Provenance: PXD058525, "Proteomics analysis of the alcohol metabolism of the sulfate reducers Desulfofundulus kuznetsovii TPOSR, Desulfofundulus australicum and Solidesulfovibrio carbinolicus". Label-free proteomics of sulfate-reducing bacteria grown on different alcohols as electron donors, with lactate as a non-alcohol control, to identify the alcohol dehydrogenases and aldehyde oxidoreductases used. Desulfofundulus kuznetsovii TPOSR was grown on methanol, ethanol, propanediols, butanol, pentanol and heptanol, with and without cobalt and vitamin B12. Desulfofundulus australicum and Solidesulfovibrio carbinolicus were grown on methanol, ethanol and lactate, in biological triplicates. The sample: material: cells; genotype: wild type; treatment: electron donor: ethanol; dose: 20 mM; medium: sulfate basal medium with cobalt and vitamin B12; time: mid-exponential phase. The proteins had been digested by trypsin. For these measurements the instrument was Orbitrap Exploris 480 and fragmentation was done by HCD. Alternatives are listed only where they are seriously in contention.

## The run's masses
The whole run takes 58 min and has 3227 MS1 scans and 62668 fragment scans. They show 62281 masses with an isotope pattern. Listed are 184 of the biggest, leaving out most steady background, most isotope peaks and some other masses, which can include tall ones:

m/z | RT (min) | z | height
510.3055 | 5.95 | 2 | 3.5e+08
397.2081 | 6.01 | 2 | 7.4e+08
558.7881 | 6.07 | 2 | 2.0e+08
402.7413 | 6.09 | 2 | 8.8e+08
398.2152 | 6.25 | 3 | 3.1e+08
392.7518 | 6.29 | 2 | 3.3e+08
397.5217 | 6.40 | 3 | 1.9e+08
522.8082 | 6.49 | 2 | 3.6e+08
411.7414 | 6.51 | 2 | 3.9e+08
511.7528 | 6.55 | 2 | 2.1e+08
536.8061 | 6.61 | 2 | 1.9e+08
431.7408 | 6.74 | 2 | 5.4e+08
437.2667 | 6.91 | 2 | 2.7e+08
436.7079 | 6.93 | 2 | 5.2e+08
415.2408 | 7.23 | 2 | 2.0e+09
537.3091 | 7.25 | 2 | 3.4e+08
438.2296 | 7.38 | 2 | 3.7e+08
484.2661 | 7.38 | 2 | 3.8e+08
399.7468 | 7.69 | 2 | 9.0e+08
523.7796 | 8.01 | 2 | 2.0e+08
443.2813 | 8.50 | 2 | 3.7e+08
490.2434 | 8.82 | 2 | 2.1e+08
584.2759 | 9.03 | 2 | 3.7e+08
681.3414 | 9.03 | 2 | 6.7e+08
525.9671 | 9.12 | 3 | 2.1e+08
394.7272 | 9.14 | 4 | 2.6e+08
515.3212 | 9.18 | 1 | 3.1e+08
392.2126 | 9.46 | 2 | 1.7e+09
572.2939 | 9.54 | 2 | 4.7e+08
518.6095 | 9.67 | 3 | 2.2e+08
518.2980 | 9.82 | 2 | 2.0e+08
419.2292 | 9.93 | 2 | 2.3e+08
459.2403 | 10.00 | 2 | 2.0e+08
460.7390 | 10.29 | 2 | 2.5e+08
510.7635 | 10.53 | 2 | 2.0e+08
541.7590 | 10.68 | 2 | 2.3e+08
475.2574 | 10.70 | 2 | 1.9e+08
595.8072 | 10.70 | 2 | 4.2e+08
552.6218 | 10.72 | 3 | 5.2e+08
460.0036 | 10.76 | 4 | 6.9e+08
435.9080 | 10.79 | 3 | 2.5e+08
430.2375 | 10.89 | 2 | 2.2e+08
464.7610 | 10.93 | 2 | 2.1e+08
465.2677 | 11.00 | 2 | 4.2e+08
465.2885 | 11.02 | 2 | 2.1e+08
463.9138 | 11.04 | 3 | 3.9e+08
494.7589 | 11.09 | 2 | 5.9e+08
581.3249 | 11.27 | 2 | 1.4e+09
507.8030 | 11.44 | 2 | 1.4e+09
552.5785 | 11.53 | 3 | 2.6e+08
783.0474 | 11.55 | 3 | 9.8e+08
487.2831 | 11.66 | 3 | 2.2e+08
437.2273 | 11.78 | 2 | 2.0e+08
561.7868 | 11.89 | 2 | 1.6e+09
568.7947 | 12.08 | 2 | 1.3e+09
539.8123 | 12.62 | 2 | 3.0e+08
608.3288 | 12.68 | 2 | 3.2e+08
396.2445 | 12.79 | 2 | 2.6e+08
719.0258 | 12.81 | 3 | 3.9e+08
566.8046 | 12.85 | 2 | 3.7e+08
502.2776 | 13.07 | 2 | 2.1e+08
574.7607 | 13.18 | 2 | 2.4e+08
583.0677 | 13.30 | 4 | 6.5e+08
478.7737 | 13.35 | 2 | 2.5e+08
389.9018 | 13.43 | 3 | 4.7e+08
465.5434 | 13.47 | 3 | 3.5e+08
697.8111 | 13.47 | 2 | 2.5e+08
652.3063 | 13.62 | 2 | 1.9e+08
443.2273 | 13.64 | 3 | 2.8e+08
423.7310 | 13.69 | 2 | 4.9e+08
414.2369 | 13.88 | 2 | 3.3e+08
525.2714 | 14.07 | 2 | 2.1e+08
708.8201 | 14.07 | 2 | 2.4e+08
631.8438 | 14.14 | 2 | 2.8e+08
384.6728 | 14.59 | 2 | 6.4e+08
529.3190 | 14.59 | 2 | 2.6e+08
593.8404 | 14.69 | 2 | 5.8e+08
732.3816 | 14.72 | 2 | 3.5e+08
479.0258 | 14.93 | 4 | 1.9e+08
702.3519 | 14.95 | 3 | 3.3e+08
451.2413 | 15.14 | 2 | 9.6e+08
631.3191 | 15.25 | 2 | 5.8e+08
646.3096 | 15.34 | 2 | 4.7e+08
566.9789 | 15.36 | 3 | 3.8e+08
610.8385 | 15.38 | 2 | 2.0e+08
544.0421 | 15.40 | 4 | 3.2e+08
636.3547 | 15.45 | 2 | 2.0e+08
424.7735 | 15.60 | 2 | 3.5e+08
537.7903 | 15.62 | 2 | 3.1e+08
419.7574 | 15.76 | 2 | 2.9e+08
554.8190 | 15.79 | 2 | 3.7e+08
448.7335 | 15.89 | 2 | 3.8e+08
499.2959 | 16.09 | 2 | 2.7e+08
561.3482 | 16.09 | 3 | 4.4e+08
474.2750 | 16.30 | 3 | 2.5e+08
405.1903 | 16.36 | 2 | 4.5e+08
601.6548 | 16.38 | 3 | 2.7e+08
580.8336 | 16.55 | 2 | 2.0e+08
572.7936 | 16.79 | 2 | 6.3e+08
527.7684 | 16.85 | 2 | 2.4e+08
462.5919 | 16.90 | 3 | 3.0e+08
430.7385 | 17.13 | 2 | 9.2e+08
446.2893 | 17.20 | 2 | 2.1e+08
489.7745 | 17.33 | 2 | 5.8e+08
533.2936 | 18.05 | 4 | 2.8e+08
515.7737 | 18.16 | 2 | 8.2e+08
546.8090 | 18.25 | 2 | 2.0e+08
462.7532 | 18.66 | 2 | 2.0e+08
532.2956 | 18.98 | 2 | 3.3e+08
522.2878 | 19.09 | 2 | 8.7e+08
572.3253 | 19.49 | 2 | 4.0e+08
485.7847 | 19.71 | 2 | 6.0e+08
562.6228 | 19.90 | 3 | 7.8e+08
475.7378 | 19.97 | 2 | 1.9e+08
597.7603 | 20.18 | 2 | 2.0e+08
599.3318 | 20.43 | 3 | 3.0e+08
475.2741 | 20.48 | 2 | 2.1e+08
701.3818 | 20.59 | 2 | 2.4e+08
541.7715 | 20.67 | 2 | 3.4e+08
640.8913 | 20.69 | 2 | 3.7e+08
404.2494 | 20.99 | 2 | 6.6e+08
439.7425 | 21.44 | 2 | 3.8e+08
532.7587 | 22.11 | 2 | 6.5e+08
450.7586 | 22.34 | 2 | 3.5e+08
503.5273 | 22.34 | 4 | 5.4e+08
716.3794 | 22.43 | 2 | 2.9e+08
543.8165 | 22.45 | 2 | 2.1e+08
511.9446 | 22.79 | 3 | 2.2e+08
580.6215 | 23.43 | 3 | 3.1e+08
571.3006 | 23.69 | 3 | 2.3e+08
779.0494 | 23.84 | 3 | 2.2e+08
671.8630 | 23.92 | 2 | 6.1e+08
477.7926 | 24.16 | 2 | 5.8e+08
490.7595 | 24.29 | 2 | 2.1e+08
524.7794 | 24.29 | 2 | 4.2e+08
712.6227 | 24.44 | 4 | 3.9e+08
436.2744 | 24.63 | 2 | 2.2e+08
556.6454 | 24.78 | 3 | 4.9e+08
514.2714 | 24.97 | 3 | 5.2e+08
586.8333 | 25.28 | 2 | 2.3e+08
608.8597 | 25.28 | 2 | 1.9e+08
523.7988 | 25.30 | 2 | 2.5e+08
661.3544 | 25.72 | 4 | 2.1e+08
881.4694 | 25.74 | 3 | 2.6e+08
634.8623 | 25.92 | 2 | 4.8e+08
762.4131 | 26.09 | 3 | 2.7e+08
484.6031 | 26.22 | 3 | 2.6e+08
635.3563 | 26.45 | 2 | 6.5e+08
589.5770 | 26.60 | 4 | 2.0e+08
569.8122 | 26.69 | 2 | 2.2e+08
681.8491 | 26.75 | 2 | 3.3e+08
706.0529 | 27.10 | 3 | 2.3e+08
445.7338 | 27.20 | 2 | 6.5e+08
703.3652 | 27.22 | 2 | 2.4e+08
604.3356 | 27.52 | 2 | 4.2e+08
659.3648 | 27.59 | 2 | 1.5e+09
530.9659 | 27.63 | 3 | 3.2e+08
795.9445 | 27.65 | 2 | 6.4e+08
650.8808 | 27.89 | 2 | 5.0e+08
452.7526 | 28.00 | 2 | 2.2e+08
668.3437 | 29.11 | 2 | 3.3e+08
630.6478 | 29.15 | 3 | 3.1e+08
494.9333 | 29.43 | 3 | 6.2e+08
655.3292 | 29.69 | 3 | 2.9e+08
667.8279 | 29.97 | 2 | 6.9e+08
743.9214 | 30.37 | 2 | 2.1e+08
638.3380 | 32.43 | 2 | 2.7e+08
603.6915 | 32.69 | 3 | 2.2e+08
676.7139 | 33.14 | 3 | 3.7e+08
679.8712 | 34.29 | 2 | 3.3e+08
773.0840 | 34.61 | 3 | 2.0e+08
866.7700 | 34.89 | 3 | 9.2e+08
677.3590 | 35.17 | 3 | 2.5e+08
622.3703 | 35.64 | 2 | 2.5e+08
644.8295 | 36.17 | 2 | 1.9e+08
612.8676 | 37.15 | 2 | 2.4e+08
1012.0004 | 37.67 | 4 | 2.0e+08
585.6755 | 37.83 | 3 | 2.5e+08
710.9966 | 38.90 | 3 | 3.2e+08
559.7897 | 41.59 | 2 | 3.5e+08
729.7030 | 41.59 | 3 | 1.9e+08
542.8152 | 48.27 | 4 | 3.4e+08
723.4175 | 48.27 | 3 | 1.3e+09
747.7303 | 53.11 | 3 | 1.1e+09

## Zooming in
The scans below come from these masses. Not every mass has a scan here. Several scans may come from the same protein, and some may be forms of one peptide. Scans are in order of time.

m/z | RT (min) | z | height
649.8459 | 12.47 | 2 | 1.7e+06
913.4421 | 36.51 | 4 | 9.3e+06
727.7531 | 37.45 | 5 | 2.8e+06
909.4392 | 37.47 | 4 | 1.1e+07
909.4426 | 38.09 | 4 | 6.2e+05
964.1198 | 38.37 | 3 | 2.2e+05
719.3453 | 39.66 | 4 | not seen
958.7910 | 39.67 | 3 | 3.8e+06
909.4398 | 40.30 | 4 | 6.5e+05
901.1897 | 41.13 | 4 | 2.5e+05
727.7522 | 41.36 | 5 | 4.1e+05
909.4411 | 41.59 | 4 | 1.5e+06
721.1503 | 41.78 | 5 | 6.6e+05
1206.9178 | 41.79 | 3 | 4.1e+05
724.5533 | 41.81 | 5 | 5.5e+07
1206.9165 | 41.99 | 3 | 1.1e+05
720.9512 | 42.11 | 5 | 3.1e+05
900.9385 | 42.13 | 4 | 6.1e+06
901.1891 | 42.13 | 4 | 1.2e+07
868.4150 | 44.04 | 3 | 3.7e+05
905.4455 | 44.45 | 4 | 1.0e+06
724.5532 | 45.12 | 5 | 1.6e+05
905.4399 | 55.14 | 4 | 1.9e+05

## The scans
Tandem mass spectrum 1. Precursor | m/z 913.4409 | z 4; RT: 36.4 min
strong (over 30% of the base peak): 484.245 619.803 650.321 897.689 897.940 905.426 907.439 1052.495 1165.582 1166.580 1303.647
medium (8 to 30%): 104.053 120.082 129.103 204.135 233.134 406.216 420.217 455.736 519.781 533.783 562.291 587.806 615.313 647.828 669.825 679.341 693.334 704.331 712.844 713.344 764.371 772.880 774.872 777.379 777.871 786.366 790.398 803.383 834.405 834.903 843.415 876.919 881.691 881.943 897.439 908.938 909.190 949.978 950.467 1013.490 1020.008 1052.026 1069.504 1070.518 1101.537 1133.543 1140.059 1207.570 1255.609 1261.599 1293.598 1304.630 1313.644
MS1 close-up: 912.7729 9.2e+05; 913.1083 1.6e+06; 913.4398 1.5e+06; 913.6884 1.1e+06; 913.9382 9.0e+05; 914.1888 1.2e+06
Matches:
- M(ox)IIGRDHAGVGDFYGM(ox)FEAQEIFDRIPYADGK [0.90]
Protein: sulfate adenylyltransferase (sat, A0A4P6HMC6, Solidesulfovibrio carbinolicus)
Labelled peaks: y2 204.135 | y6 650.321 | y16²⁺ 949.978 | y19²⁺ 1133.543 | b7²⁺ 420.217 | b8²⁺ 455.736 | b9²⁺ 484.245 | b10²⁺ 533.783 | b11²⁺ 562.291 | b12²⁺ 619.803 | b13²⁺ 693.334 | b14²⁺ 774.872 | b15²⁺ 803.383 | b21³⁺ 786.366 | y1-H2O 129.103 | y19-CH4SO²⁺ 1101.537 | b9-NH3 950.467 | a2 233.134 | parent-CH4SO⁴⁺ 897.439 | parent-H2O⁴⁺ 908.938 | parent-NH3⁴⁺ 909.190 | immonium M 104.053 | immonium F 120.082 | parent-CH4SO⁴⁺ isotope 897.689 | parent-CH4SO⁴⁺ 2nd isotope 897.940
Another precursor seems to contribute: MPMVRPNWGPGNSFLFDDSQELAK (3+, m/z 912.77): b5 615.313 | y7 790.398 | y8 905.426 | y9 1052.495 | y10 1165.582

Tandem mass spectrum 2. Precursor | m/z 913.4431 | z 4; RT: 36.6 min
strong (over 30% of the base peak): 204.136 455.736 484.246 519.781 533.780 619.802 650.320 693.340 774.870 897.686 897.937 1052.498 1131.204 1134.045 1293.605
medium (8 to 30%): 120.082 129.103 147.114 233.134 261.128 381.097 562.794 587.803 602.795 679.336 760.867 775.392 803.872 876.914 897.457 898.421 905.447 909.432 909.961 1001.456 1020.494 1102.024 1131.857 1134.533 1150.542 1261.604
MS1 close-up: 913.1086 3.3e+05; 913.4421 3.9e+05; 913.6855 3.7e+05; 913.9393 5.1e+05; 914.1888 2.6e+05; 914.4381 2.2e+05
The same precursor as scan 1 and at about the same time. Shared peaks include that scan's b8²⁺, b9²⁺, b10²⁺, b12²⁺, b13²⁺, b14²⁺, y2 and y6.
Matches:
- M(ox)IIGRDHAGVGDFYGM(ox)FEAQEIFDRIPYADGK [0.90]
Protein: sulfate adenylyltransferase (sat, A0A4P6HMC6, Solidesulfovibrio carbinolicus)
Labelled peaks: y1 147.114 | y2 204.136 | y6 650.320 | b2 261.128 | b8²⁺ 455.736 | b9²⁺ 484.246 | b10²⁺ 533.780 | b12²⁺ 619.802 | b13²⁺ 693.340 | b14²⁺ 774.870 | y1-H2O 129.103 | a2 233.134 | immonium F 120.082

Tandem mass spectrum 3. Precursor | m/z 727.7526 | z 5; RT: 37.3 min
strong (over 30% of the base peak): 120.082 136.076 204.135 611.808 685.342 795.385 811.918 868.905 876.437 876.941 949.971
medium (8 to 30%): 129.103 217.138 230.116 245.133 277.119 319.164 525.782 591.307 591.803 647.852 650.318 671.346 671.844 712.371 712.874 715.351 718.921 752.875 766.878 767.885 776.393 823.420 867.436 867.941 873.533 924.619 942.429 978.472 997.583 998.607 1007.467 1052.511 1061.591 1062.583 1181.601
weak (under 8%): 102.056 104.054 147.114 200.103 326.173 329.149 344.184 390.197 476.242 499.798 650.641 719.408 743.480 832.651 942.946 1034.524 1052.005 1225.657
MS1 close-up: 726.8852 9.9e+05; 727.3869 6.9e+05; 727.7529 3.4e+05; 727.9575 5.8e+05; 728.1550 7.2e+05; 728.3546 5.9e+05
Relative to scan 1, the neutral mass is about 16.01 Da lighter. The peaks in common include scan 1's y2, y6 and y16²⁺. Shifted by that mass, divided by the ion's charge: scan 1's b9²⁺ to 476.242, b10²⁺ to 525.782, b12²⁺ to 611.808, b13²⁺ to 685.342, b14²⁺ to 766.878.
Matches:
- MIIGRDHAGVGDFYGM(ox)FEAQEIFDRIPYADGK [0.99]
Protein: sulfate adenylyltransferase (sat, A0A4P6HMC6, Solidesulfovibrio carbinolicus)
Labelled peaks: y1 147.114 | y2 204.135 | y3 319.164 | y4 390.197 | y6 650.318 | y9 1034.524 | y10 1181.601 | y10²⁺ 591.307 | y11²⁺ 647.852 | y12²⁺ 712.371 | y13²⁺ 776.393 | y14²⁺ 811.918 | y15²⁺ 876.437 | y16²⁺ 949.971 | y18²⁺ 1052.005 | b2 245.133 | b7 823.420 | b9²⁺ 476.242 | b10²⁺ 525.782 | b12²⁺ 611.808 | b13²⁺ 685.342 | b14²⁺ 766.878 | b15²⁺ 795.385 | b16²⁺ 868.905 | b17²⁺ 942.429 | y1-H2O 129.103 | y13-NH3²⁺ 767.885 | y15-H2O²⁺ 867.436 | a2 217.138 | int. AQ 200.103 | int. FE 277.119 | int. EAQ 329.149 | immonium E 102.056 | immonium M 104.054 | immonium F 120.082 | immonium Y 136.076 | y10²⁺ isotope 591.803 | y12²⁺ isotope 712.874 | y15-H2O²⁺ isotope 867.941 | y15²⁺ isotope 876.941 | y18²⁺ isotope 1052.511

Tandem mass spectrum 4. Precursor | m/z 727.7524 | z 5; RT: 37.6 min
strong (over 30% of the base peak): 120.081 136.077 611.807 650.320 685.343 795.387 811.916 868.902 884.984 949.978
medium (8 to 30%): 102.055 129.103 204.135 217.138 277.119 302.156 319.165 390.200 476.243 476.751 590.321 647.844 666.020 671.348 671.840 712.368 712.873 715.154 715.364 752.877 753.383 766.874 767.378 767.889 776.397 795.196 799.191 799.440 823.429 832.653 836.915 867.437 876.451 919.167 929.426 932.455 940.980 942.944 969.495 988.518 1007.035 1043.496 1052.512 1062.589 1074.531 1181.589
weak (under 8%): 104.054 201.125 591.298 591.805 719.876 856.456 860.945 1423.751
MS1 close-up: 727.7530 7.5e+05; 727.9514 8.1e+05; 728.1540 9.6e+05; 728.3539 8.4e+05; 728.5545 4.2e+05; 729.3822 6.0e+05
The same precursor as scan 3 and at about the same time. Shared peaks include that scan's y6, y10, y10²⁺, y11²⁺, y12²⁺, y13²⁺, y14²⁺ and y16²⁺.
Matches:
- MIIGRDHAGVGDFYGM(ox)FEAQEIFDRIPYADGK [0.99]
Protein: sulfate adenylyltransferase (sat, A0A4P6HMC6, Solidesulfovibrio carbinolicus)
Labelled peaks: y2 204.135 | y3 319.165 | y4 390.200 | y6 650.320 | y10 1181.589 | y10²⁺ 591.298 | y11²⁺ 647.844 | y12²⁺ 712.368 | y13²⁺ 776.397 | y14²⁺ 811.916 | y16²⁺ 949.978 | b7 823.429 | b9²⁺ 476.243 | b12²⁺ 611.807 | b13²⁺ 685.343 | b14²⁺ 766.874 | b15²⁺ 795.387 | b16²⁺ 868.902 | y1-H2O 129.103 | y13-NH3²⁺ 767.889 | y15-H2O²⁺ 867.437 | y16-H2O²⁺ 940.980 | y18-NH3²⁺ 1043.496 | a2 217.138 | int. FE 277.119 | immonium E 102.055 | immonium M 104.054 | immonium F 120.081 | immonium Y 136.077 | y10²⁺ isotope 591.805 | y12²⁺ isotope 712.873 | b14²⁺ isotope 767.378

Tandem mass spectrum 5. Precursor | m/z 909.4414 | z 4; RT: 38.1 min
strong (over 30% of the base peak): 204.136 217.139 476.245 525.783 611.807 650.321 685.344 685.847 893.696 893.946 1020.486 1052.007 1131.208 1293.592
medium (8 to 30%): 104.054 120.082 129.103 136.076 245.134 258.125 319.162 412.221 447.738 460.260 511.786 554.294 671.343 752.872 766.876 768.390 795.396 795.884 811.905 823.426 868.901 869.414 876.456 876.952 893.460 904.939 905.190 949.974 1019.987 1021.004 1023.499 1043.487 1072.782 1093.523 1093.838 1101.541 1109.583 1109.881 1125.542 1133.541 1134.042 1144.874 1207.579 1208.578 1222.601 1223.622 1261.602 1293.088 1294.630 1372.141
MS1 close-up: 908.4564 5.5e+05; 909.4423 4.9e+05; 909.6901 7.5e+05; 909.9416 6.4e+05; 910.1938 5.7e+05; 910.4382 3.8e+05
Same neutral mass as scan 3, in a different charge state. Shared peaks include that scan's b15²⁺, b16²⁺, y2, y3, y6, y14²⁺, y16²⁺ and y18²⁺.
Matches:
- MIIGRDHAGVGDFYGM(ox)FEAQEIFDRIPYADGK [0.99]
Protein: sulfate adenylyltransferase (sat, A0A4P6HMC6, Solidesulfovibrio carbinolicus)
Labelled peaks: y2 204.136 | y3 319.162 | y6 650.321 | y8²⁺ 460.260 | y14²⁺ 811.905 | y16²⁺ 949.974 | y17²⁺ 1023.499 | y18²⁺ 1052.007 | y19²⁺ 1133.541 | y22²⁺ 1293.088 | b2 245.134 | b7 823.426 | b7²⁺ 412.221 | b8²⁺ 447.738 | b9²⁺ 476.245 | b10²⁺ 525.783 | b11²⁺ 554.294 | b12 1222.601 | b12²⁺ 611.807 | b13²⁺ 685.344 | b14²⁺ 766.876 | b15²⁺ 795.396 | b16²⁺ 868.901 | y1-H2O 129.103 | y18-NH3²⁺ 1043.487 | y19-CH4SO²⁺ 1101.541 | b8-H2O 876.456 | a2 217.139 | parent-H2O⁴⁺ 904.939 | parent-NH3⁴⁺ 905.190 | immonium M 104.054 | immonium F 120.082 | immonium Y 136.076 | b13²⁺ isotope 685.847 | y19²⁺ isotope 1134.042 | y22²⁺ isotope 1293.592

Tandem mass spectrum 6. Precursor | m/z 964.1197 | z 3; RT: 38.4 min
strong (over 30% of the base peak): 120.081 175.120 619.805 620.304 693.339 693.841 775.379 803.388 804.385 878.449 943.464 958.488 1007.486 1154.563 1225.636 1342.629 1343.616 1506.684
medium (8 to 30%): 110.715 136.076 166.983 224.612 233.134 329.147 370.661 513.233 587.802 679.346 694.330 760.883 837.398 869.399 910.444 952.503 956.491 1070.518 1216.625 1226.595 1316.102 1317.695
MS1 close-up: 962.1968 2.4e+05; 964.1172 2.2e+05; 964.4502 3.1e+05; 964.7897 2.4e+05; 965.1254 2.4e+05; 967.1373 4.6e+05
Relative to scan 1, this peptide measures about 760.40 Da lighter. Recurring here: scan 1's b12²⁺, b13²⁺ and b15²⁺.
Matches:
- M(ox)IIGRDHAGVGDFYGMFEAQEIFDR [0.90]
Protein: sulfate adenylyltransferase (sat, A0A4P6HMC6, Solidesulfovibrio carbinolicus)
Labelled peaks: y1 175.120 | y5 679.346 | y7 878.449 | y8 1007.486 | y9 1154.563 | y11 1342.629 | b8 910.444 | b12²⁺ 619.805 | b13²⁺ 693.339 | b15²⁺ 803.388 | a2 233.134 | int. EAQ 329.147 | immonium F 120.081 | immonium Y 136.076 | b12²⁺ isotope 620.304 | b13²⁺ isotope 693.841

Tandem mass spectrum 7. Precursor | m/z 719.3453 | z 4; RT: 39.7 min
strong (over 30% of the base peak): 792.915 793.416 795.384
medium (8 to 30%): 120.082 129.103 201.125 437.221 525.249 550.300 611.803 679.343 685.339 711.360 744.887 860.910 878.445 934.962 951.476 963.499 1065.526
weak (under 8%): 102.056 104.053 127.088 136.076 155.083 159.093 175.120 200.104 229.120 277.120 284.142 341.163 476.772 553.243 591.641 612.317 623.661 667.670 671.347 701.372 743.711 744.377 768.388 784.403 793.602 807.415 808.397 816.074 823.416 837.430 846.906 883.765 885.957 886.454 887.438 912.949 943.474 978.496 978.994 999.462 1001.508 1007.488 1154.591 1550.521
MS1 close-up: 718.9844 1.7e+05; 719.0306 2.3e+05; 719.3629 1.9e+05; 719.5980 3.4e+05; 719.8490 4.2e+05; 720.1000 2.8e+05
Against scan 6, the neutral mass is about 15.99 Da lighter. Recurring here: that scan's y1, y5, y7 and y8. Shifted by that mass, divided by the ion's charge: that scan's b12²⁺ to 611.803, b13²⁺ to 685.339, b15²⁺ to 795.384.
Matches:
- MIIGRDHAGVGDFYGMFEAQEIFDR [0.99]
Protein: sulfate adenylyltransferase (sat, A0A4P6HMC6, Solidesulfovibrio carbinolicus)
Labelled peaks: y1 175.120 | y3 437.221 | y4 550.300 | y5 679.343 | y6 807.415 | y7 878.445 | y8 1007.488 | b7 823.416 | b9 951.476 | b12²⁺ 611.803 | b13²⁺ 685.339 | b15²⁺ 795.384 | b16²⁺ 860.910 | immonium E 102.056 | immonium M 104.053 | immonium F 120.082 | immonium Y 136.076

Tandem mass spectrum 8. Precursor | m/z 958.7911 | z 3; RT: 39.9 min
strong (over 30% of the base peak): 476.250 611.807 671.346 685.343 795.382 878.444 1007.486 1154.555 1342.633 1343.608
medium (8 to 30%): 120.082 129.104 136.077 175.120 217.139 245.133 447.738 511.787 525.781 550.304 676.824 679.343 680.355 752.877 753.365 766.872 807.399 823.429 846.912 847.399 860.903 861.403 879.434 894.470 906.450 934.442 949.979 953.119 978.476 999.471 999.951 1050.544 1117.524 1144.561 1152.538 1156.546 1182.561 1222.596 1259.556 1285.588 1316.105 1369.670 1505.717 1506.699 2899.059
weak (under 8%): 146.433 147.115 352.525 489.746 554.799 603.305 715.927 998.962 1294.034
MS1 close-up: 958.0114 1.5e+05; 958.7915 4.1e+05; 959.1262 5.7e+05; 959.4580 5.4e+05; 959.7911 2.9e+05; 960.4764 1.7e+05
The same neutral mass as scan 7, at another charge and at about the same time. Shared peaks include that scan's b15²⁺, b16²⁺, y1, y4, y5, y6, y7 and y8.
Matches:
- MIIGRDHAGVGDFYGMFEAQEIFDR [0.99]
Protein: sulfate adenylyltransferase (sat, A0A4P6HMC6, Solidesulfovibrio carbinolicus)
Labelled peaks: y1 175.120 | y4 550.304 | y5 679.343 | y6 807.399 | y7 878.444 | y8 1007.486 | y9 1154.555 | y10 1285.588 | y11 1342.633 | b2 245.133 | b7 823.429 | b8 894.470 | b8²⁺ 447.738 | b9²⁺ 476.250 | b10 1050.544 | b10²⁺ 525.781 | b12 1222.596 | b12²⁺ 611.807 | b13 1369.670 | b13²⁺ 685.343 | b14²⁺ 766.872 | b15²⁺ 795.382 | b16²⁺ 860.903 | b17²⁺ 934.442 | b18²⁺ 998.962 | y7-NH3 861.403 | b12-NH3²⁺ 603.305 | b13-NH3²⁺ 676.824 | a2 217.139 | parent-NH3³⁺ 953.119 | immonium F 120.082 | immonium Y 136.077 | b18²⁺ isotope 999.471

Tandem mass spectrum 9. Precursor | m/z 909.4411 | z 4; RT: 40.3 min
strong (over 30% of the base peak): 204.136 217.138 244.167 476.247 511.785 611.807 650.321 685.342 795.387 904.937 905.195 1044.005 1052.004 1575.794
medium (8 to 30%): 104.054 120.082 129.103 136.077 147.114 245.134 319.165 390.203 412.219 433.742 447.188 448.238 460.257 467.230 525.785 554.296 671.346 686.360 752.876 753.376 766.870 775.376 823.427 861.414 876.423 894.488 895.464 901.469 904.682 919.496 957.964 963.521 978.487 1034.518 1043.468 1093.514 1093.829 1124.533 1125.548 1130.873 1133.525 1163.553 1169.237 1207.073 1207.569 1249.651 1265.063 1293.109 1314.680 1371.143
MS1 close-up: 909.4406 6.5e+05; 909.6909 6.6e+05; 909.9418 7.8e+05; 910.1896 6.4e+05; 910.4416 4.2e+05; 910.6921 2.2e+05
Same precursor as scan 5, but 2 min later. The peaks in common include that scan's b15²⁺, y2, y3, y6, y8²⁺, y18²⁺, y19²⁺ and y22²⁺.
Matches:
- MIIGRDHAGVGDFYGM(ox)FEAQEIFDRIPYADGK [0.99]
Protein: sulfate adenylyltransferase (sat, A0A4P6HMC6, Solidesulfovibrio carbinolicus)
Labelled peaks: y1 147.114 | y2 204.136 | y3 319.165 | y4 390.203 | y6 650.321 | y8 919.496 | y8²⁺ 460.257 | y9 1034.518 | y18²⁺ 1052.004 | y19²⁺ 1133.525 | y20²⁺ 1207.073 | y22²⁺ 1293.109 | y24²⁺ 1371.143 | y30³⁺ 1130.873 | b2 245.134 | b6 686.360 | b7 823.427 | b7²⁺ 412.219 | b9²⁺ 476.247 | b10²⁺ 525.785 | b11²⁺ 554.296 | b12²⁺ 611.807 | b13²⁺ 685.342 | b14²⁺ 766.870 | b15²⁺ 795.387 | b31³⁺ 1163.553 | y1-H2O 129.103 | y19-H2O²⁺ 1124.533 | a2 217.138 | parent-H2O⁴⁺ 904.937 | parent-NH3⁴⁺ 905.195 | int. PYAD 447.188 | immonium M 104.054 | immonium F 120.082 | immonium Y 136.077 | y20²⁺ isotope 1207.569

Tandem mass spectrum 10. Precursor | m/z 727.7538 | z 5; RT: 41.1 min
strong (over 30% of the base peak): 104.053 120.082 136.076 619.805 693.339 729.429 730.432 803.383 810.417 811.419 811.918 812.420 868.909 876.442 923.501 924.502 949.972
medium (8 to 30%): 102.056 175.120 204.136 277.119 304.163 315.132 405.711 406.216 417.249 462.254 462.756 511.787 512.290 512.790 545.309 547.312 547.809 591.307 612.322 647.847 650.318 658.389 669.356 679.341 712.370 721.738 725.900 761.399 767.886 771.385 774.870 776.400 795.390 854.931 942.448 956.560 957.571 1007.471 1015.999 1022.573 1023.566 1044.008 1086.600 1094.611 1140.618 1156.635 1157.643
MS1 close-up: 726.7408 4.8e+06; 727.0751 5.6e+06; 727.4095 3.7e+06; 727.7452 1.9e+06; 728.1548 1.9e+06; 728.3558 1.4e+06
Same neutral mass as scan 5, in a different charge state, but 3 min later. A modification may sit on another residue here, which would move the fragments between the two sites. Shared peaks include scan 5's b16²⁺, y2, y6, y14²⁺ and y16²⁺.
Matches:
- M(ox)IIGRDHAGVGDFYGMFEAQEIFDRIPYADGK [0.90]
Protein: sulfate adenylyltransferase (sat, A0A4P6HMC6, Solidesulfovibrio carbinolicus)
Labelled peaks: y2 204.136 | y6 650.318 | y10²⁺ 591.307 | y11²⁺ 647.847 | y12²⁺ 712.370 | y13²⁺ 776.400 | y14²⁺ 811.918 | y15²⁺ 876.442 | y16²⁺ 949.972 | y18²⁺ 1044.008 | b12²⁺ 619.805 | b13²⁺ 693.339 | b14²⁺ 774.870 | b15²⁺ 803.383 | b16²⁺ 868.909 | b17²⁺ 942.448 | y13-NH3²⁺ 767.886 | int. FE 277.119 | immonium E 102.056 | immonium M 104.053 | immonium F 120.082 | immonium Y 136.076 | y14²⁺ isotope 812.420
Another precursor seems to contribute: RPEIDAQLVAENIALQLER (3+, m/z 726.74): y1 175.120 | y2 304.163 | y3 417.249 | y4 545.309 | y5 658.389 | y6 729.429 | b7 810.417 | b8 923.501 | y8 956.560 | b9 1022.573 | y10 1156.635

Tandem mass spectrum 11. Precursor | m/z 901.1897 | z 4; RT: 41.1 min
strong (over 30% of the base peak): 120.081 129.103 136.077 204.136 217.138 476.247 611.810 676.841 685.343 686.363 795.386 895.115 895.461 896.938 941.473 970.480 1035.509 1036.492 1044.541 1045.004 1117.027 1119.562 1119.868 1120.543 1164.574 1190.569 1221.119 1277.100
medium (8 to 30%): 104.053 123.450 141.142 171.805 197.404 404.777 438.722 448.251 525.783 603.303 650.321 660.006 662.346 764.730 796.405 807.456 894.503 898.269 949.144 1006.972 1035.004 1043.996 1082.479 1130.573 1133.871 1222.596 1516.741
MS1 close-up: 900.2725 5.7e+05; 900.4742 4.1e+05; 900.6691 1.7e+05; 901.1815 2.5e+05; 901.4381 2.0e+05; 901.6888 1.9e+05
Matches: not identified

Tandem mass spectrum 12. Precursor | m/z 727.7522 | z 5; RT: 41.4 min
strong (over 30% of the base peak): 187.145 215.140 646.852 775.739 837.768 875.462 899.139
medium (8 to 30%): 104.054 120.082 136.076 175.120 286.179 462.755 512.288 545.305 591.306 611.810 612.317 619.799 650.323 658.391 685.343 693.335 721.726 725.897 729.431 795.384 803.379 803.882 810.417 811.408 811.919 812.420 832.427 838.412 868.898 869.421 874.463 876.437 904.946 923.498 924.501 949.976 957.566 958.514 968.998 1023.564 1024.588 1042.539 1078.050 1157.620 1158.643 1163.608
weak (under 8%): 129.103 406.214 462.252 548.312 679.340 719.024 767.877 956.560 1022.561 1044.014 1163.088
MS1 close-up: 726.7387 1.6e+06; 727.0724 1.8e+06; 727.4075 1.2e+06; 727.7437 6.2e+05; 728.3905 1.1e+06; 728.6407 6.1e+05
Same precursor as scan 4, but 4 min later. A modification may sit on another residue here, which would move the fragments between the two sites. Shared peaks include that scan's b16²⁺, y6, y10²⁺, y14²⁺ and y16²⁺.
Matches:
- M(ox)IIGRDHAGVGDFYGMFEAQEIFDRIPYADGK [0.55]
- MIIGRDHAGVGDFYGM(ox)FEAQEIFDRIPYADGK [0.35]
Too few site-determining ions to place the modification firmly.
Protein: sulfate adenylyltransferase (sat, A0A4P6HMC6, Solidesulfovibrio carbinolicus)
Labelled peaks, assuming the first: y6 650.323 | y10²⁺ 591.306 | y14²⁺ 811.919 | y15²⁺ 876.437 | y16²⁺ 949.976 | y18²⁺ 1044.014 | b12²⁺ 619.799 | b13²⁺ 693.335 | b15²⁺ 803.379 | b16²⁺ 868.898 | y1-H2O 129.103 | y10-H2O 1163.608 | y13-NH3²⁺ 767.877 | b6-NH3 685.343 | immonium M 104.054 | immonium F 120.082 | immonium Y 136.076 | b15²⁺ isotope 803.882 | y14²⁺ isotope 812.420
Another precursor seems to contribute: RPEIDAQLVAENIALQLER (3+, m/z 726.74): y1 175.120 | y4 545.305 | y5 658.391 | y6 729.431 | b7 810.417 | b8 923.498 | y8 956.560

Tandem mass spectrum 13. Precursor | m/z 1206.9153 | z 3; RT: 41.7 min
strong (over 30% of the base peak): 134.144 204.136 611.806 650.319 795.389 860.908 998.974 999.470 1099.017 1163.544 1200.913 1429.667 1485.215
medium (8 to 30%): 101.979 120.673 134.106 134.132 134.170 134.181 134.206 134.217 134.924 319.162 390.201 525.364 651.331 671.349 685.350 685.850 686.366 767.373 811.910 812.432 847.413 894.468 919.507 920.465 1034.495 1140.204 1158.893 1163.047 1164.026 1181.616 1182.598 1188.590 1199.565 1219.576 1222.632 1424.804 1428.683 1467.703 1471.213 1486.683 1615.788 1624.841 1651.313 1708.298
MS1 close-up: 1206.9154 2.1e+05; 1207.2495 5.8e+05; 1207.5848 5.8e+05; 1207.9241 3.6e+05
Against scan 4, this peptide measures about 16.00 Da lighter. The peaks in common include scan 4's b12²⁺, b13²⁺, b15²⁺, y2, y3, y4, y6 and y14²⁺. Moved by the same mass, divided by the ion's charge: that scan's b16²⁺ to 860.908.
Matches:
- MIIGRDHAGVGDFYGMFEAQEIFDRIPYADGK [0.90]
Protein: sulfate adenylyltransferase (sat, A0A4P6HMC6, Solidesulfovibrio carbinolicus)
Labelled peaks: y2 204.136 | y3 319.162 | y4 390.201 | y6 650.319 | y8 919.507 | y10 1181.616 | y14²⁺ 811.910 | b6 686.366 | b8 894.468 | b12 1222.632 | b12²⁺ 611.806 | b13²⁺ 685.350 | b15²⁺ 795.389 | b16²⁺ 860.908 | b18²⁺ 998.974 | b19²⁺ 1034.495 | b21²⁺ 1163.047 | b22²⁺ 1219.576 | b25²⁺ 1428.683 | b26²⁺ 1485.215 | b30²⁺ 1708.298 | parent-H2O³⁺ 1200.913 | b13²⁺ isotope 685.850 | b18²⁺ isotope 999.470 | b21²⁺ isotope 1163.544

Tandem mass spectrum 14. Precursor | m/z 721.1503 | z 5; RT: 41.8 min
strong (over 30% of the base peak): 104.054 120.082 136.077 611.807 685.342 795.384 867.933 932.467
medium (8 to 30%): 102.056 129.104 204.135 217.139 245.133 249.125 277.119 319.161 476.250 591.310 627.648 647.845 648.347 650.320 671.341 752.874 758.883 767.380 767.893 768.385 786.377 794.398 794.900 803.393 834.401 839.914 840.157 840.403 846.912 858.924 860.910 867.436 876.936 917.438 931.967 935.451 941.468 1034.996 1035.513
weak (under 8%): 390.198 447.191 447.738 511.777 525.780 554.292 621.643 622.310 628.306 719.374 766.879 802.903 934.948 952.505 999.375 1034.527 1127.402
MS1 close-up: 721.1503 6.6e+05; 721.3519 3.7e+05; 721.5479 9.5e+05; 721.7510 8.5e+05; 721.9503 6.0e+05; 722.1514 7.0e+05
Against scan 13, the neutral mass is about 17.01 Da lighter. Recurring here: scan 13's b12²⁺, b13²⁺, b15²⁺, b16²⁺, y2, y3, y4 and y6. Shifted by that mass, divided by the ion's charge: that scan's y14²⁺ to 803.393.
Matches:
- MIIGRDHAGVGDFYGMFEAQ(-nh3)EIFDRIPYADGK [0.70]
Protein: sulfate adenylyltransferase (sat, A0A4P6HMC6, Solidesulfovibrio carbinolicus), if the peptide is right
Labelled peaks: y2 204.135 | y3 319.161 | y4 390.198 | y6 650.320 | y9 1034.527 | y10²⁺ 591.310 | y11²⁺ 647.845 | y13²⁺ 767.893 | y14²⁺ 803.393 | y15²⁺ 867.933 | y16²⁺ 941.468 | b2 245.133 | b8²⁺ 447.738 | b9²⁺ 476.250 | b10²⁺ 525.780 | b11²⁺ 554.292 | b12²⁺ 611.807 | b13²⁺ 685.342 | b14²⁺ 766.879 | b15²⁺ 795.384 | b16²⁺ 860.910 | y1-H2O 129.104 | y13-H2O²⁺ 758.883 | y14-H2O²⁺ 794.398 | y14-NH3²⁺ 794.900 | y15-H2O²⁺ 858.924 | y16-H2O²⁺ 932.467 | b15-H2O²⁺ 786.377 | a2 217.139 | int. FE-CO 249.125 | int. FE 277.119 | int. PYAD 447.191 | immonium E 102.056 | immonium M 104.054 | immonium F 120.082 | immonium Y 136.077 | y11²⁺ isotope 648.347 | b14²⁺ isotope 767.380

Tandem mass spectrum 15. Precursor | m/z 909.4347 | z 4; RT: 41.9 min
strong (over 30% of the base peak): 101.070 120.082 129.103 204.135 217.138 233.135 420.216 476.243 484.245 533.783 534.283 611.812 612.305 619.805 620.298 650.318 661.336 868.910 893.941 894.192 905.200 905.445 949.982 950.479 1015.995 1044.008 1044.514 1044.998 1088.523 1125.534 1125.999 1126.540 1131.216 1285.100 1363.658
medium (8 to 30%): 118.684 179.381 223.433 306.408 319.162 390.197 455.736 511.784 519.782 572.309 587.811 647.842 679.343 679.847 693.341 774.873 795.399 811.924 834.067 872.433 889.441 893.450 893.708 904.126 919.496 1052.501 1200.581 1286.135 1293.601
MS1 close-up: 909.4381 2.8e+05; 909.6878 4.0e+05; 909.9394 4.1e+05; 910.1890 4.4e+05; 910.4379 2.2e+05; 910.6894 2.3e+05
Same neutral mass as scan 4, at another charge, but 4 min later. A modification may sit on another residue here, which would move the fragments between the two sites. Shared peaks include scan 4's b16²⁺, y2, y3, y4, y6, y11²⁺, y14²⁺ and y16²⁺.
Matches:
- M(ox)IIGRDHAGVGDFYGMFEAQEIFDRIPYADGK [0.90]
Protein: sulfate adenylyltransferase (sat, A0A4P6HMC6, Solidesulfovibrio carbinolicus)
Labelled peaks: y2 204.135 | y3 319.162 | y4 390.197 | y6 650.318 | y8 919.496 | y11²⁺ 647.842 | y14²⁺ 811.924 | y16²⁺ 949.982 | y18²⁺ 1044.008 | y19²⁺ 1125.534 | y22²⁺ 1285.100 | b7²⁺ 420.216 | b8²⁺ 455.736 | b9²⁺ 484.245 | b10²⁺ 533.783 | b12²⁺ 619.805 | b13²⁺ 693.341 | b14²⁺ 774.873 | b16²⁺ 868.910 | y1-H2O 129.103 | b8-NH3 893.450 | a2 233.135 | parent-NH3⁴⁺ 905.200 | immonium Q 101.070 | immonium F 120.082 | b10²⁺ isotope 534.283 | parent-NH3⁴⁺ isotope 905.445 | y16²⁺ isotope 950.479 | y18²⁺ isotope 1044.514

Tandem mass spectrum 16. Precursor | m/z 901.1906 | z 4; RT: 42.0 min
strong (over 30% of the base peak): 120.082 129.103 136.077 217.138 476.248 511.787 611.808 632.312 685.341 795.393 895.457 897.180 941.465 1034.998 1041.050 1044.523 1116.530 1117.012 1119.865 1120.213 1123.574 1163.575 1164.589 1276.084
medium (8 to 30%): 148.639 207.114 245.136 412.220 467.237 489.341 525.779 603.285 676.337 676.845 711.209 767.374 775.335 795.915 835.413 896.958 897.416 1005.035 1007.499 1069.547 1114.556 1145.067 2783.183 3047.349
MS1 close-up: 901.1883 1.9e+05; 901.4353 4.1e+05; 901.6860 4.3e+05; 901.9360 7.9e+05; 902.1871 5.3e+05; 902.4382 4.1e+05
Matches: no confident match

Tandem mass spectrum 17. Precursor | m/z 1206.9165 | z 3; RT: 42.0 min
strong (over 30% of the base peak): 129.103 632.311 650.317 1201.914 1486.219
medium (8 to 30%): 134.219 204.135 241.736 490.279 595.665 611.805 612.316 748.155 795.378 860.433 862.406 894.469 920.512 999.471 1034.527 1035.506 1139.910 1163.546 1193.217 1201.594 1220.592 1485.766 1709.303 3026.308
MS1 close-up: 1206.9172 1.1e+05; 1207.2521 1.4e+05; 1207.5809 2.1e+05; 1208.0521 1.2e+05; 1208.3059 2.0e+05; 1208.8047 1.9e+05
The same precursor as scan 13 and at about the same time. The peaks in common include scan 13's b8, b12²⁺, b15²⁺, y2 and y6.
Matches:
- MIIGRDHAGVGDFYGMFEAQEIFDRIPYADGK [0.60]
Protein: sulfate adenylyltransferase (sat, A0A4P6HMC6, Solidesulfovibrio carbinolicus), if the peptide is right
Labelled peaks: y2 204.135 | y6 650.317 | y9 1034.527 | b8 894.469 | b12²⁺ 611.805 | b15²⁺ 795.378 | y1-H2O 129.103 | y6-H2O 632.311

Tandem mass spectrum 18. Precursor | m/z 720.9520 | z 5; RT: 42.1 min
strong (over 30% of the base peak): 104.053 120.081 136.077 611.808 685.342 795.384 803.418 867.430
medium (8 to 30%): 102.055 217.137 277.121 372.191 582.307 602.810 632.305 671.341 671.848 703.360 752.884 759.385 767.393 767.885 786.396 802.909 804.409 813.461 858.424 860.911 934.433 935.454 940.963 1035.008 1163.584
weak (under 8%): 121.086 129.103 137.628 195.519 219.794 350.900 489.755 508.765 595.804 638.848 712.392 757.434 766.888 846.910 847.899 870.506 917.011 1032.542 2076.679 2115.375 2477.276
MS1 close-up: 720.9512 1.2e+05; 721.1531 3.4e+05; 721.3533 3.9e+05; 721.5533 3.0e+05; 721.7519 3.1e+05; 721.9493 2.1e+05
Matches:
- MIIGRDHAGVGDFYGMFEAQEIFDRIPYAD(-h2o)GK [0.35]
Protein: sulfate adenylyltransferase (sat, A0A4P6HMC6, Solidesulfovibrio carbinolicus), if the peptide is right
Labelled peaks: y4 372.191 | y6 632.305 | y9²⁺ 508.765 | y10 1163.584 | y10²⁺ 582.307 | y11²⁺ 638.848 | y12²⁺ 703.360 | y13²⁺ 767.393 | y14²⁺ 802.909 | y15²⁺ 867.430 | y16²⁺ 940.963 | y17³⁺ 671.341 | y18²⁺ 1035.008 | b12²⁺ 611.808 | b13²⁺ 685.342 | b14²⁺ 766.888 | b15²⁺ 795.384 | b16²⁺ 860.911 | b17²⁺ 934.433 | y1-H2O 129.103 | y15-H2O²⁺ 858.424 | b10-H2O 1032.542 | b12-H2O²⁺ 602.810 | a2 217.137 | int. FE 277.121 | immonium E 102.055 | immonium M 104.053 | immonium F 120.081 | immonium Y 136.077 | immonium F isotope 121.086 | y14²⁺ isotope 803.418

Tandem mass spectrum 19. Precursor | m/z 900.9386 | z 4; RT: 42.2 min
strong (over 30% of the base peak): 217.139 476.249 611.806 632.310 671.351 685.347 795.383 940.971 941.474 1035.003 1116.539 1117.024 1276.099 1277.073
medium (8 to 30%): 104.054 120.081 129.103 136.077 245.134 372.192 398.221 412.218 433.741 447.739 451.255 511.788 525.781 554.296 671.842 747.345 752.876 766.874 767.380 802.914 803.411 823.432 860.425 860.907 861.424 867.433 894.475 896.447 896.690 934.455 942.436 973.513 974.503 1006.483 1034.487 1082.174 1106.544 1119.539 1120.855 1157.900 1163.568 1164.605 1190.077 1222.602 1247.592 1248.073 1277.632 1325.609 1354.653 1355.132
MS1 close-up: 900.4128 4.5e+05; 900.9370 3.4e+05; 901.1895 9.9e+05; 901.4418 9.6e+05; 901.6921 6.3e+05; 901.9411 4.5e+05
Relative to scan 13, the neutral mass is about 18.00 Da lighter. Shared peaks include scan 13's b8, b12²⁺, b13²⁺, b15²⁺, b16²⁺ and b19²⁺. Moved by the same mass, divided by the ion's charge: that scan's y6 to 632.310, y14²⁺ to 802.914.
Matches:
- MIIGRDHAGVGDFYGMFEAQEIFDRIPYAD(-h2o)GK [0.85]
Protein: sulfate adenylyltransferase (sat, A0A4P6HMC6, Solidesulfovibrio carbinolicus)
Labelled peaks: y4 372.192 | y6 632.310 | y8²⁺ 451.255 | y13²⁺ 767.380 | y14²⁺ 802.914 | y15²⁺ 867.433 | y16²⁺ 940.971 | y17²⁺ 1006.483 | y18²⁺ 1035.003 | y19²⁺ 1116.539 | y20²⁺ 1190.077 | y21²⁺ 1247.592 | y22²⁺ 1276.099 | y23²⁺ 1325.609 | y30³⁺ 1119.539 | b2 245.134 | b7 823.432 | b7²⁺ 412.218 | b8 894.475 | b8²⁺ 447.739 | b9²⁺ 476.249 | b10²⁺ 525.781 | b11²⁺ 554.296 | b12 1222.602 | b12²⁺ 611.806 | b13²⁺ 685.347 | b14²⁺ 766.874 | b15²⁺ 795.383 | b16²⁺ 860.907 | b19²⁺ 1034.487 | y1-H2O 129.103 | b9-NH3 934.455 | a2 217.139 | parent-H2O⁴⁺ 896.447 | parent-NH3⁴⁺ 896.690 | immonium M 104.054 | immonium F 120.081 | immonium Y 136.077 | y14²⁺ isotope 803.411 | y16²⁺ isotope 941.474

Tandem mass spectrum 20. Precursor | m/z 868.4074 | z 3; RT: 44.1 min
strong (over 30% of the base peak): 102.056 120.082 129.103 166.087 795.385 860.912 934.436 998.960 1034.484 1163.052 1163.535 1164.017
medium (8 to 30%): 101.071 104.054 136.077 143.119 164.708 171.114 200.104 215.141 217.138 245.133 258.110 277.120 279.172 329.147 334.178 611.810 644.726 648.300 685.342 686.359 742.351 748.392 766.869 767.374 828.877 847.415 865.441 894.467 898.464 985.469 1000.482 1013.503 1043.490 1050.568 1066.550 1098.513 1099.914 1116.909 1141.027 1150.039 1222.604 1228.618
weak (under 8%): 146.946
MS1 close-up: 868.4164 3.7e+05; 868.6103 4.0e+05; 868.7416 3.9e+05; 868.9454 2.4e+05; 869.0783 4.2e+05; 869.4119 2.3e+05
Compared with scan 8, the neutral mass is about 271.15 Da lighter. The peaks in common include scan 8's b12, b12²⁺, b13²⁺, b14²⁺, b15²⁺, b16²⁺, b17²⁺ and b18²⁺.
Matches:
- MIIGRDHAGVGDFYGMFEAQEIF [0.90]
Protein: sulfate adenylyltransferase (sat, A0A4P6HMC6, Solidesulfovibrio carbinolicus)
Labelled peaks: y1 166.087 | y2 279.172 | b2 245.133 | b6 686.359 | b8 894.467 | b10 1050.568 | b12 1222.604 | b12²⁺ 611.810 | b13²⁺ 685.342 | b14²⁺ 766.869 | b15²⁺ 795.385 | b16²⁺ 860.912 | b17²⁺ 934.436 | b18²⁺ 998.960 | b19²⁺ 1034.484 | b20²⁺ 1098.513 | b21²⁺ 1163.052 | a2 217.138 | int. IG-CO 143.119 | int. IG 171.114 | int. AQ 200.104 | int. QE 258.110 | int. FE 277.120 | int. EAQ 329.147 | immonium Q 101.071 | immonium E 102.056 | immonium M 104.054 | immonium F 120.082 | immonium Y 136.077 | b14²⁺ isotope 767.374

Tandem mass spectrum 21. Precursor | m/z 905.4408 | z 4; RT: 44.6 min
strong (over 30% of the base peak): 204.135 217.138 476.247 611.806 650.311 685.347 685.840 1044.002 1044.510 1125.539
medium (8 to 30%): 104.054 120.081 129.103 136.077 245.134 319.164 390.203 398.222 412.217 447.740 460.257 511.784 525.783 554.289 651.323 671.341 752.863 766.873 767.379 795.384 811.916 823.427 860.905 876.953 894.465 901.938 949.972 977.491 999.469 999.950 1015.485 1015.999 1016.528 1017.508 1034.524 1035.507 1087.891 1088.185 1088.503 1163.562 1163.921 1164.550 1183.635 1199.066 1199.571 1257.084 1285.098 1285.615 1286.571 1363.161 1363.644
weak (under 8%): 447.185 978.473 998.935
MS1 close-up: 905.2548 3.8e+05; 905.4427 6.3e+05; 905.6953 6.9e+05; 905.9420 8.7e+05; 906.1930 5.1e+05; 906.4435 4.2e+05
Same neutral mass as scan 13, at another charge, but 3 min later. The peaks in common include that scan's b13²⁺, b15²⁺, b16²⁺, y2, y3, y4, y6 and y14²⁺.
Matches:
- MIIGRDHAGVGDFYGMFEAQEIFDRIPYADGK [0.99]
Protein: sulfate adenylyltransferase (sat, A0A4P6HMC6, Solidesulfovibrio carbinolicus)
Labelled peaks: y2 204.135 | y3 319.164 | y4 390.203 | y6 650.311 | y8²⁺ 460.257 | y9 1034.524 | y14²⁺ 811.916 | y16²⁺ 949.972 | y17²⁺ 1015.485 | y18²⁺ 1044.002 | y19²⁺ 1125.539 | y20²⁺ 1199.066 | y22²⁺ 1285.098 | y24²⁺ 1363.161 | y26³⁺ 978.473 | b2 245.134 | b7 823.427 | b7²⁺ 412.217 | b8 894.465 | b8²⁺ 447.740 | b9²⁺ 476.247 | b10²⁺ 525.783 | b11²⁺ 554.289 | b12²⁺ 611.806 | b13²⁺ 685.347 | b14²⁺ 766.873 | b15²⁺ 795.384 | b16²⁺ 860.905 | y1-H2O 129.103 | y9-H2O 1016.528 | y9-NH3 1017.508 | y13-H2O²⁺ 767.379 | a2 217.138 | immonium M 104.054 | immonium F 120.081 | immonium Y 136.077 | y18²⁺ isotope 1044.510 | y20²⁺ isotope 1199.571

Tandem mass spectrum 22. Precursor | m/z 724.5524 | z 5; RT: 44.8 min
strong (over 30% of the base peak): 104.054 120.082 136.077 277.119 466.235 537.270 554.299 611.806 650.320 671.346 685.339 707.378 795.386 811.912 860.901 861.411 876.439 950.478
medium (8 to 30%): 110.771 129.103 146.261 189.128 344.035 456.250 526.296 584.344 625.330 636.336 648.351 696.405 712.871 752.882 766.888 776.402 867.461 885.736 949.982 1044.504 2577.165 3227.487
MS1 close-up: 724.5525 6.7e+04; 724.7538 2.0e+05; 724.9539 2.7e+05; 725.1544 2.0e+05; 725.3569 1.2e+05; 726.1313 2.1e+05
The same neutral mass as scan 13, at another charge, but 3 min later. The peaks in common include scan 13's b12²⁺, b13²⁺, b15²⁺, b16²⁺, y6 and y14²⁺.
Matches:
- MIIGRDHAGVGDFYGMFEAQEIFDRIPYADGK [0.90]
Protein: sulfate adenylyltransferase (sat, A0A4P6HMC6, Solidesulfovibrio carbinolicus)
Labelled peaks: y6 650.320 | y13²⁺ 776.402 | y14²⁺ 811.912 | y15²⁺ 876.439 | y16²⁺ 949.982 | b11²⁺ 554.299 | b12²⁺ 611.806 | b13²⁺ 685.339 | b14²⁺ 766.888 | b15²⁺ 795.386 | b16²⁺ 860.901 | y1-H2O 129.103 | int. FE 277.119 | immonium M 104.054 | immonium F 120.082 | immonium Y 136.077 | y16²⁺ isotope 950.478

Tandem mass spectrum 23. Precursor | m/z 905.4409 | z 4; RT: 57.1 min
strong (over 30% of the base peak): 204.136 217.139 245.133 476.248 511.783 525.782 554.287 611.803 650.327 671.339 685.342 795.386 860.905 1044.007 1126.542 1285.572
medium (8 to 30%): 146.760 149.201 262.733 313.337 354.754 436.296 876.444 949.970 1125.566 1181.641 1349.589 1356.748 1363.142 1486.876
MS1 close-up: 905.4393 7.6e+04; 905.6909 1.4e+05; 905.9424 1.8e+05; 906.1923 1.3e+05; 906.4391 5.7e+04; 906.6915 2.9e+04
Same precursor as scan 21, but 13 min later. Recurring here: scan 21's b13²⁺, b15²⁺, b16²⁺, y2, y6, y16²⁺, y18²⁺ and y24²⁺.
Matches:
- MIIGRDHAGVGDFYGMFEAQEIFDRIPYADGK [0.90]
Protein: sulfate adenylyltransferase (sat, A0A4P6HMC6, Solidesulfovibrio carbinolicus)
Labelled peaks: y2 204.136 | y6 650.327 | y15²⁺ 876.444 | y16²⁺ 949.970 | y18²⁺ 1044.007 | y24²⁺ 1363.142 | b2 245.133 | b9²⁺ 476.248 | b10²⁺ 525.782 | b11²⁺ 554.287 | b12²⁺ 611.803 | b13²⁺ 685.342 | b15²⁺ 795.386 | b16²⁺ 860.905 | a2 217.139

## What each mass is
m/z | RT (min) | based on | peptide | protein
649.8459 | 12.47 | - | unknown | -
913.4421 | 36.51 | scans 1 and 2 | M(ox)IIGRDHAGVGDFYGM(ox)FEAQEIFDRIPYADGK | sat
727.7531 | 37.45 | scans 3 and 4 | MIIGRDHAGVGDFYGM(ox)FEAQEIFDRIPYADGK | sat
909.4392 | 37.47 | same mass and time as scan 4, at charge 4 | MIIGRDHAGVGDFYGM(ox)FEAQEIFDRIPYADGK | sat
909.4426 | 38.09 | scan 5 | MIIGRDHAGVGDFYGM(ox)FEAQEIFDRIPYADGK | sat
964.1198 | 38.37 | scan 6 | M(ox)IIGRDHAGVGDFYGMFEAQEIFDR | sat
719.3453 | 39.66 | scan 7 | MIIGRDHAGVGDFYGMFEAQEIFDR | sat
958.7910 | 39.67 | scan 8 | MIIGRDHAGVGDFYGMFEAQEIFDR | sat
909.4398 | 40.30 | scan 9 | MIIGRDHAGVGDFYGM(ox)FEAQEIFDRIPYADGK | sat
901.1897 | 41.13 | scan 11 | unknown | -
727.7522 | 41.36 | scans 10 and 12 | M(ox)IIGRDHAGVGDFYGMFEAQEIFDRIPYADGK | sat
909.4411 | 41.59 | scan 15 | M(ox)IIGRDHAGVGDFYGMFEAQEIFDRIPYADGK | sat
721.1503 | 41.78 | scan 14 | MIIGRDHAGVGDFYGMFEAQ(-nh3)EIFDRIPYADGK (uncertain) | sat, if the peptide is right
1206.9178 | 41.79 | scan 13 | MIIGRDHAGVGDFYGMFEAQEIFDRIPYADGK | sat
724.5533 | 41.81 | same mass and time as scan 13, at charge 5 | MIIGRDHAGVGDFYGMFEAQEIFDRIPYADGK | sat
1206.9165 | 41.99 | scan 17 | MIIGRDHAGVGDFYGMFEAQEIFDRIPYADGK (uncertain) | sat, if the peptide is right
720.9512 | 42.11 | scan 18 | MIIGRDHAGVGDFYGMFEAQEIFDRIPYAD(-h2o)GK (only a guess) | sat, if the peptide is right
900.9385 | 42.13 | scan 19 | MIIGRDHAGVGDFYGMFEAQEIFDRIPYAD(-h2o)GK | sat
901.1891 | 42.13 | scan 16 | unknown | -
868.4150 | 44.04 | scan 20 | MIIGRDHAGVGDFYGMFEAQEIF | sat
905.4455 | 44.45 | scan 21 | MIIGRDHAGVGDFYGMFEAQEIFDRIPYADGK | sat
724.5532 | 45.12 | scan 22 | MIIGRDHAGVGDFYGMFEAQEIFDRIPYADGK | sat
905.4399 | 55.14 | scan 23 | MIIGRDHAGVGDFYGMFEAQEIFDRIPYADGK | sat

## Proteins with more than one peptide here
- Scans 1, 2, 3, 4, 5, 6, 7, 8, 9, 10, 12, 13, 15, 19, 20, 21, 22 and 23: 3 peptides of sulfate adenylyltransferase (sat, A0A4P6HMC6, Solidesulfovibrio carbinolicus). These scans cover residues 303-334 of its 430 residues. Scans 14, 17 and 18 may belong here too.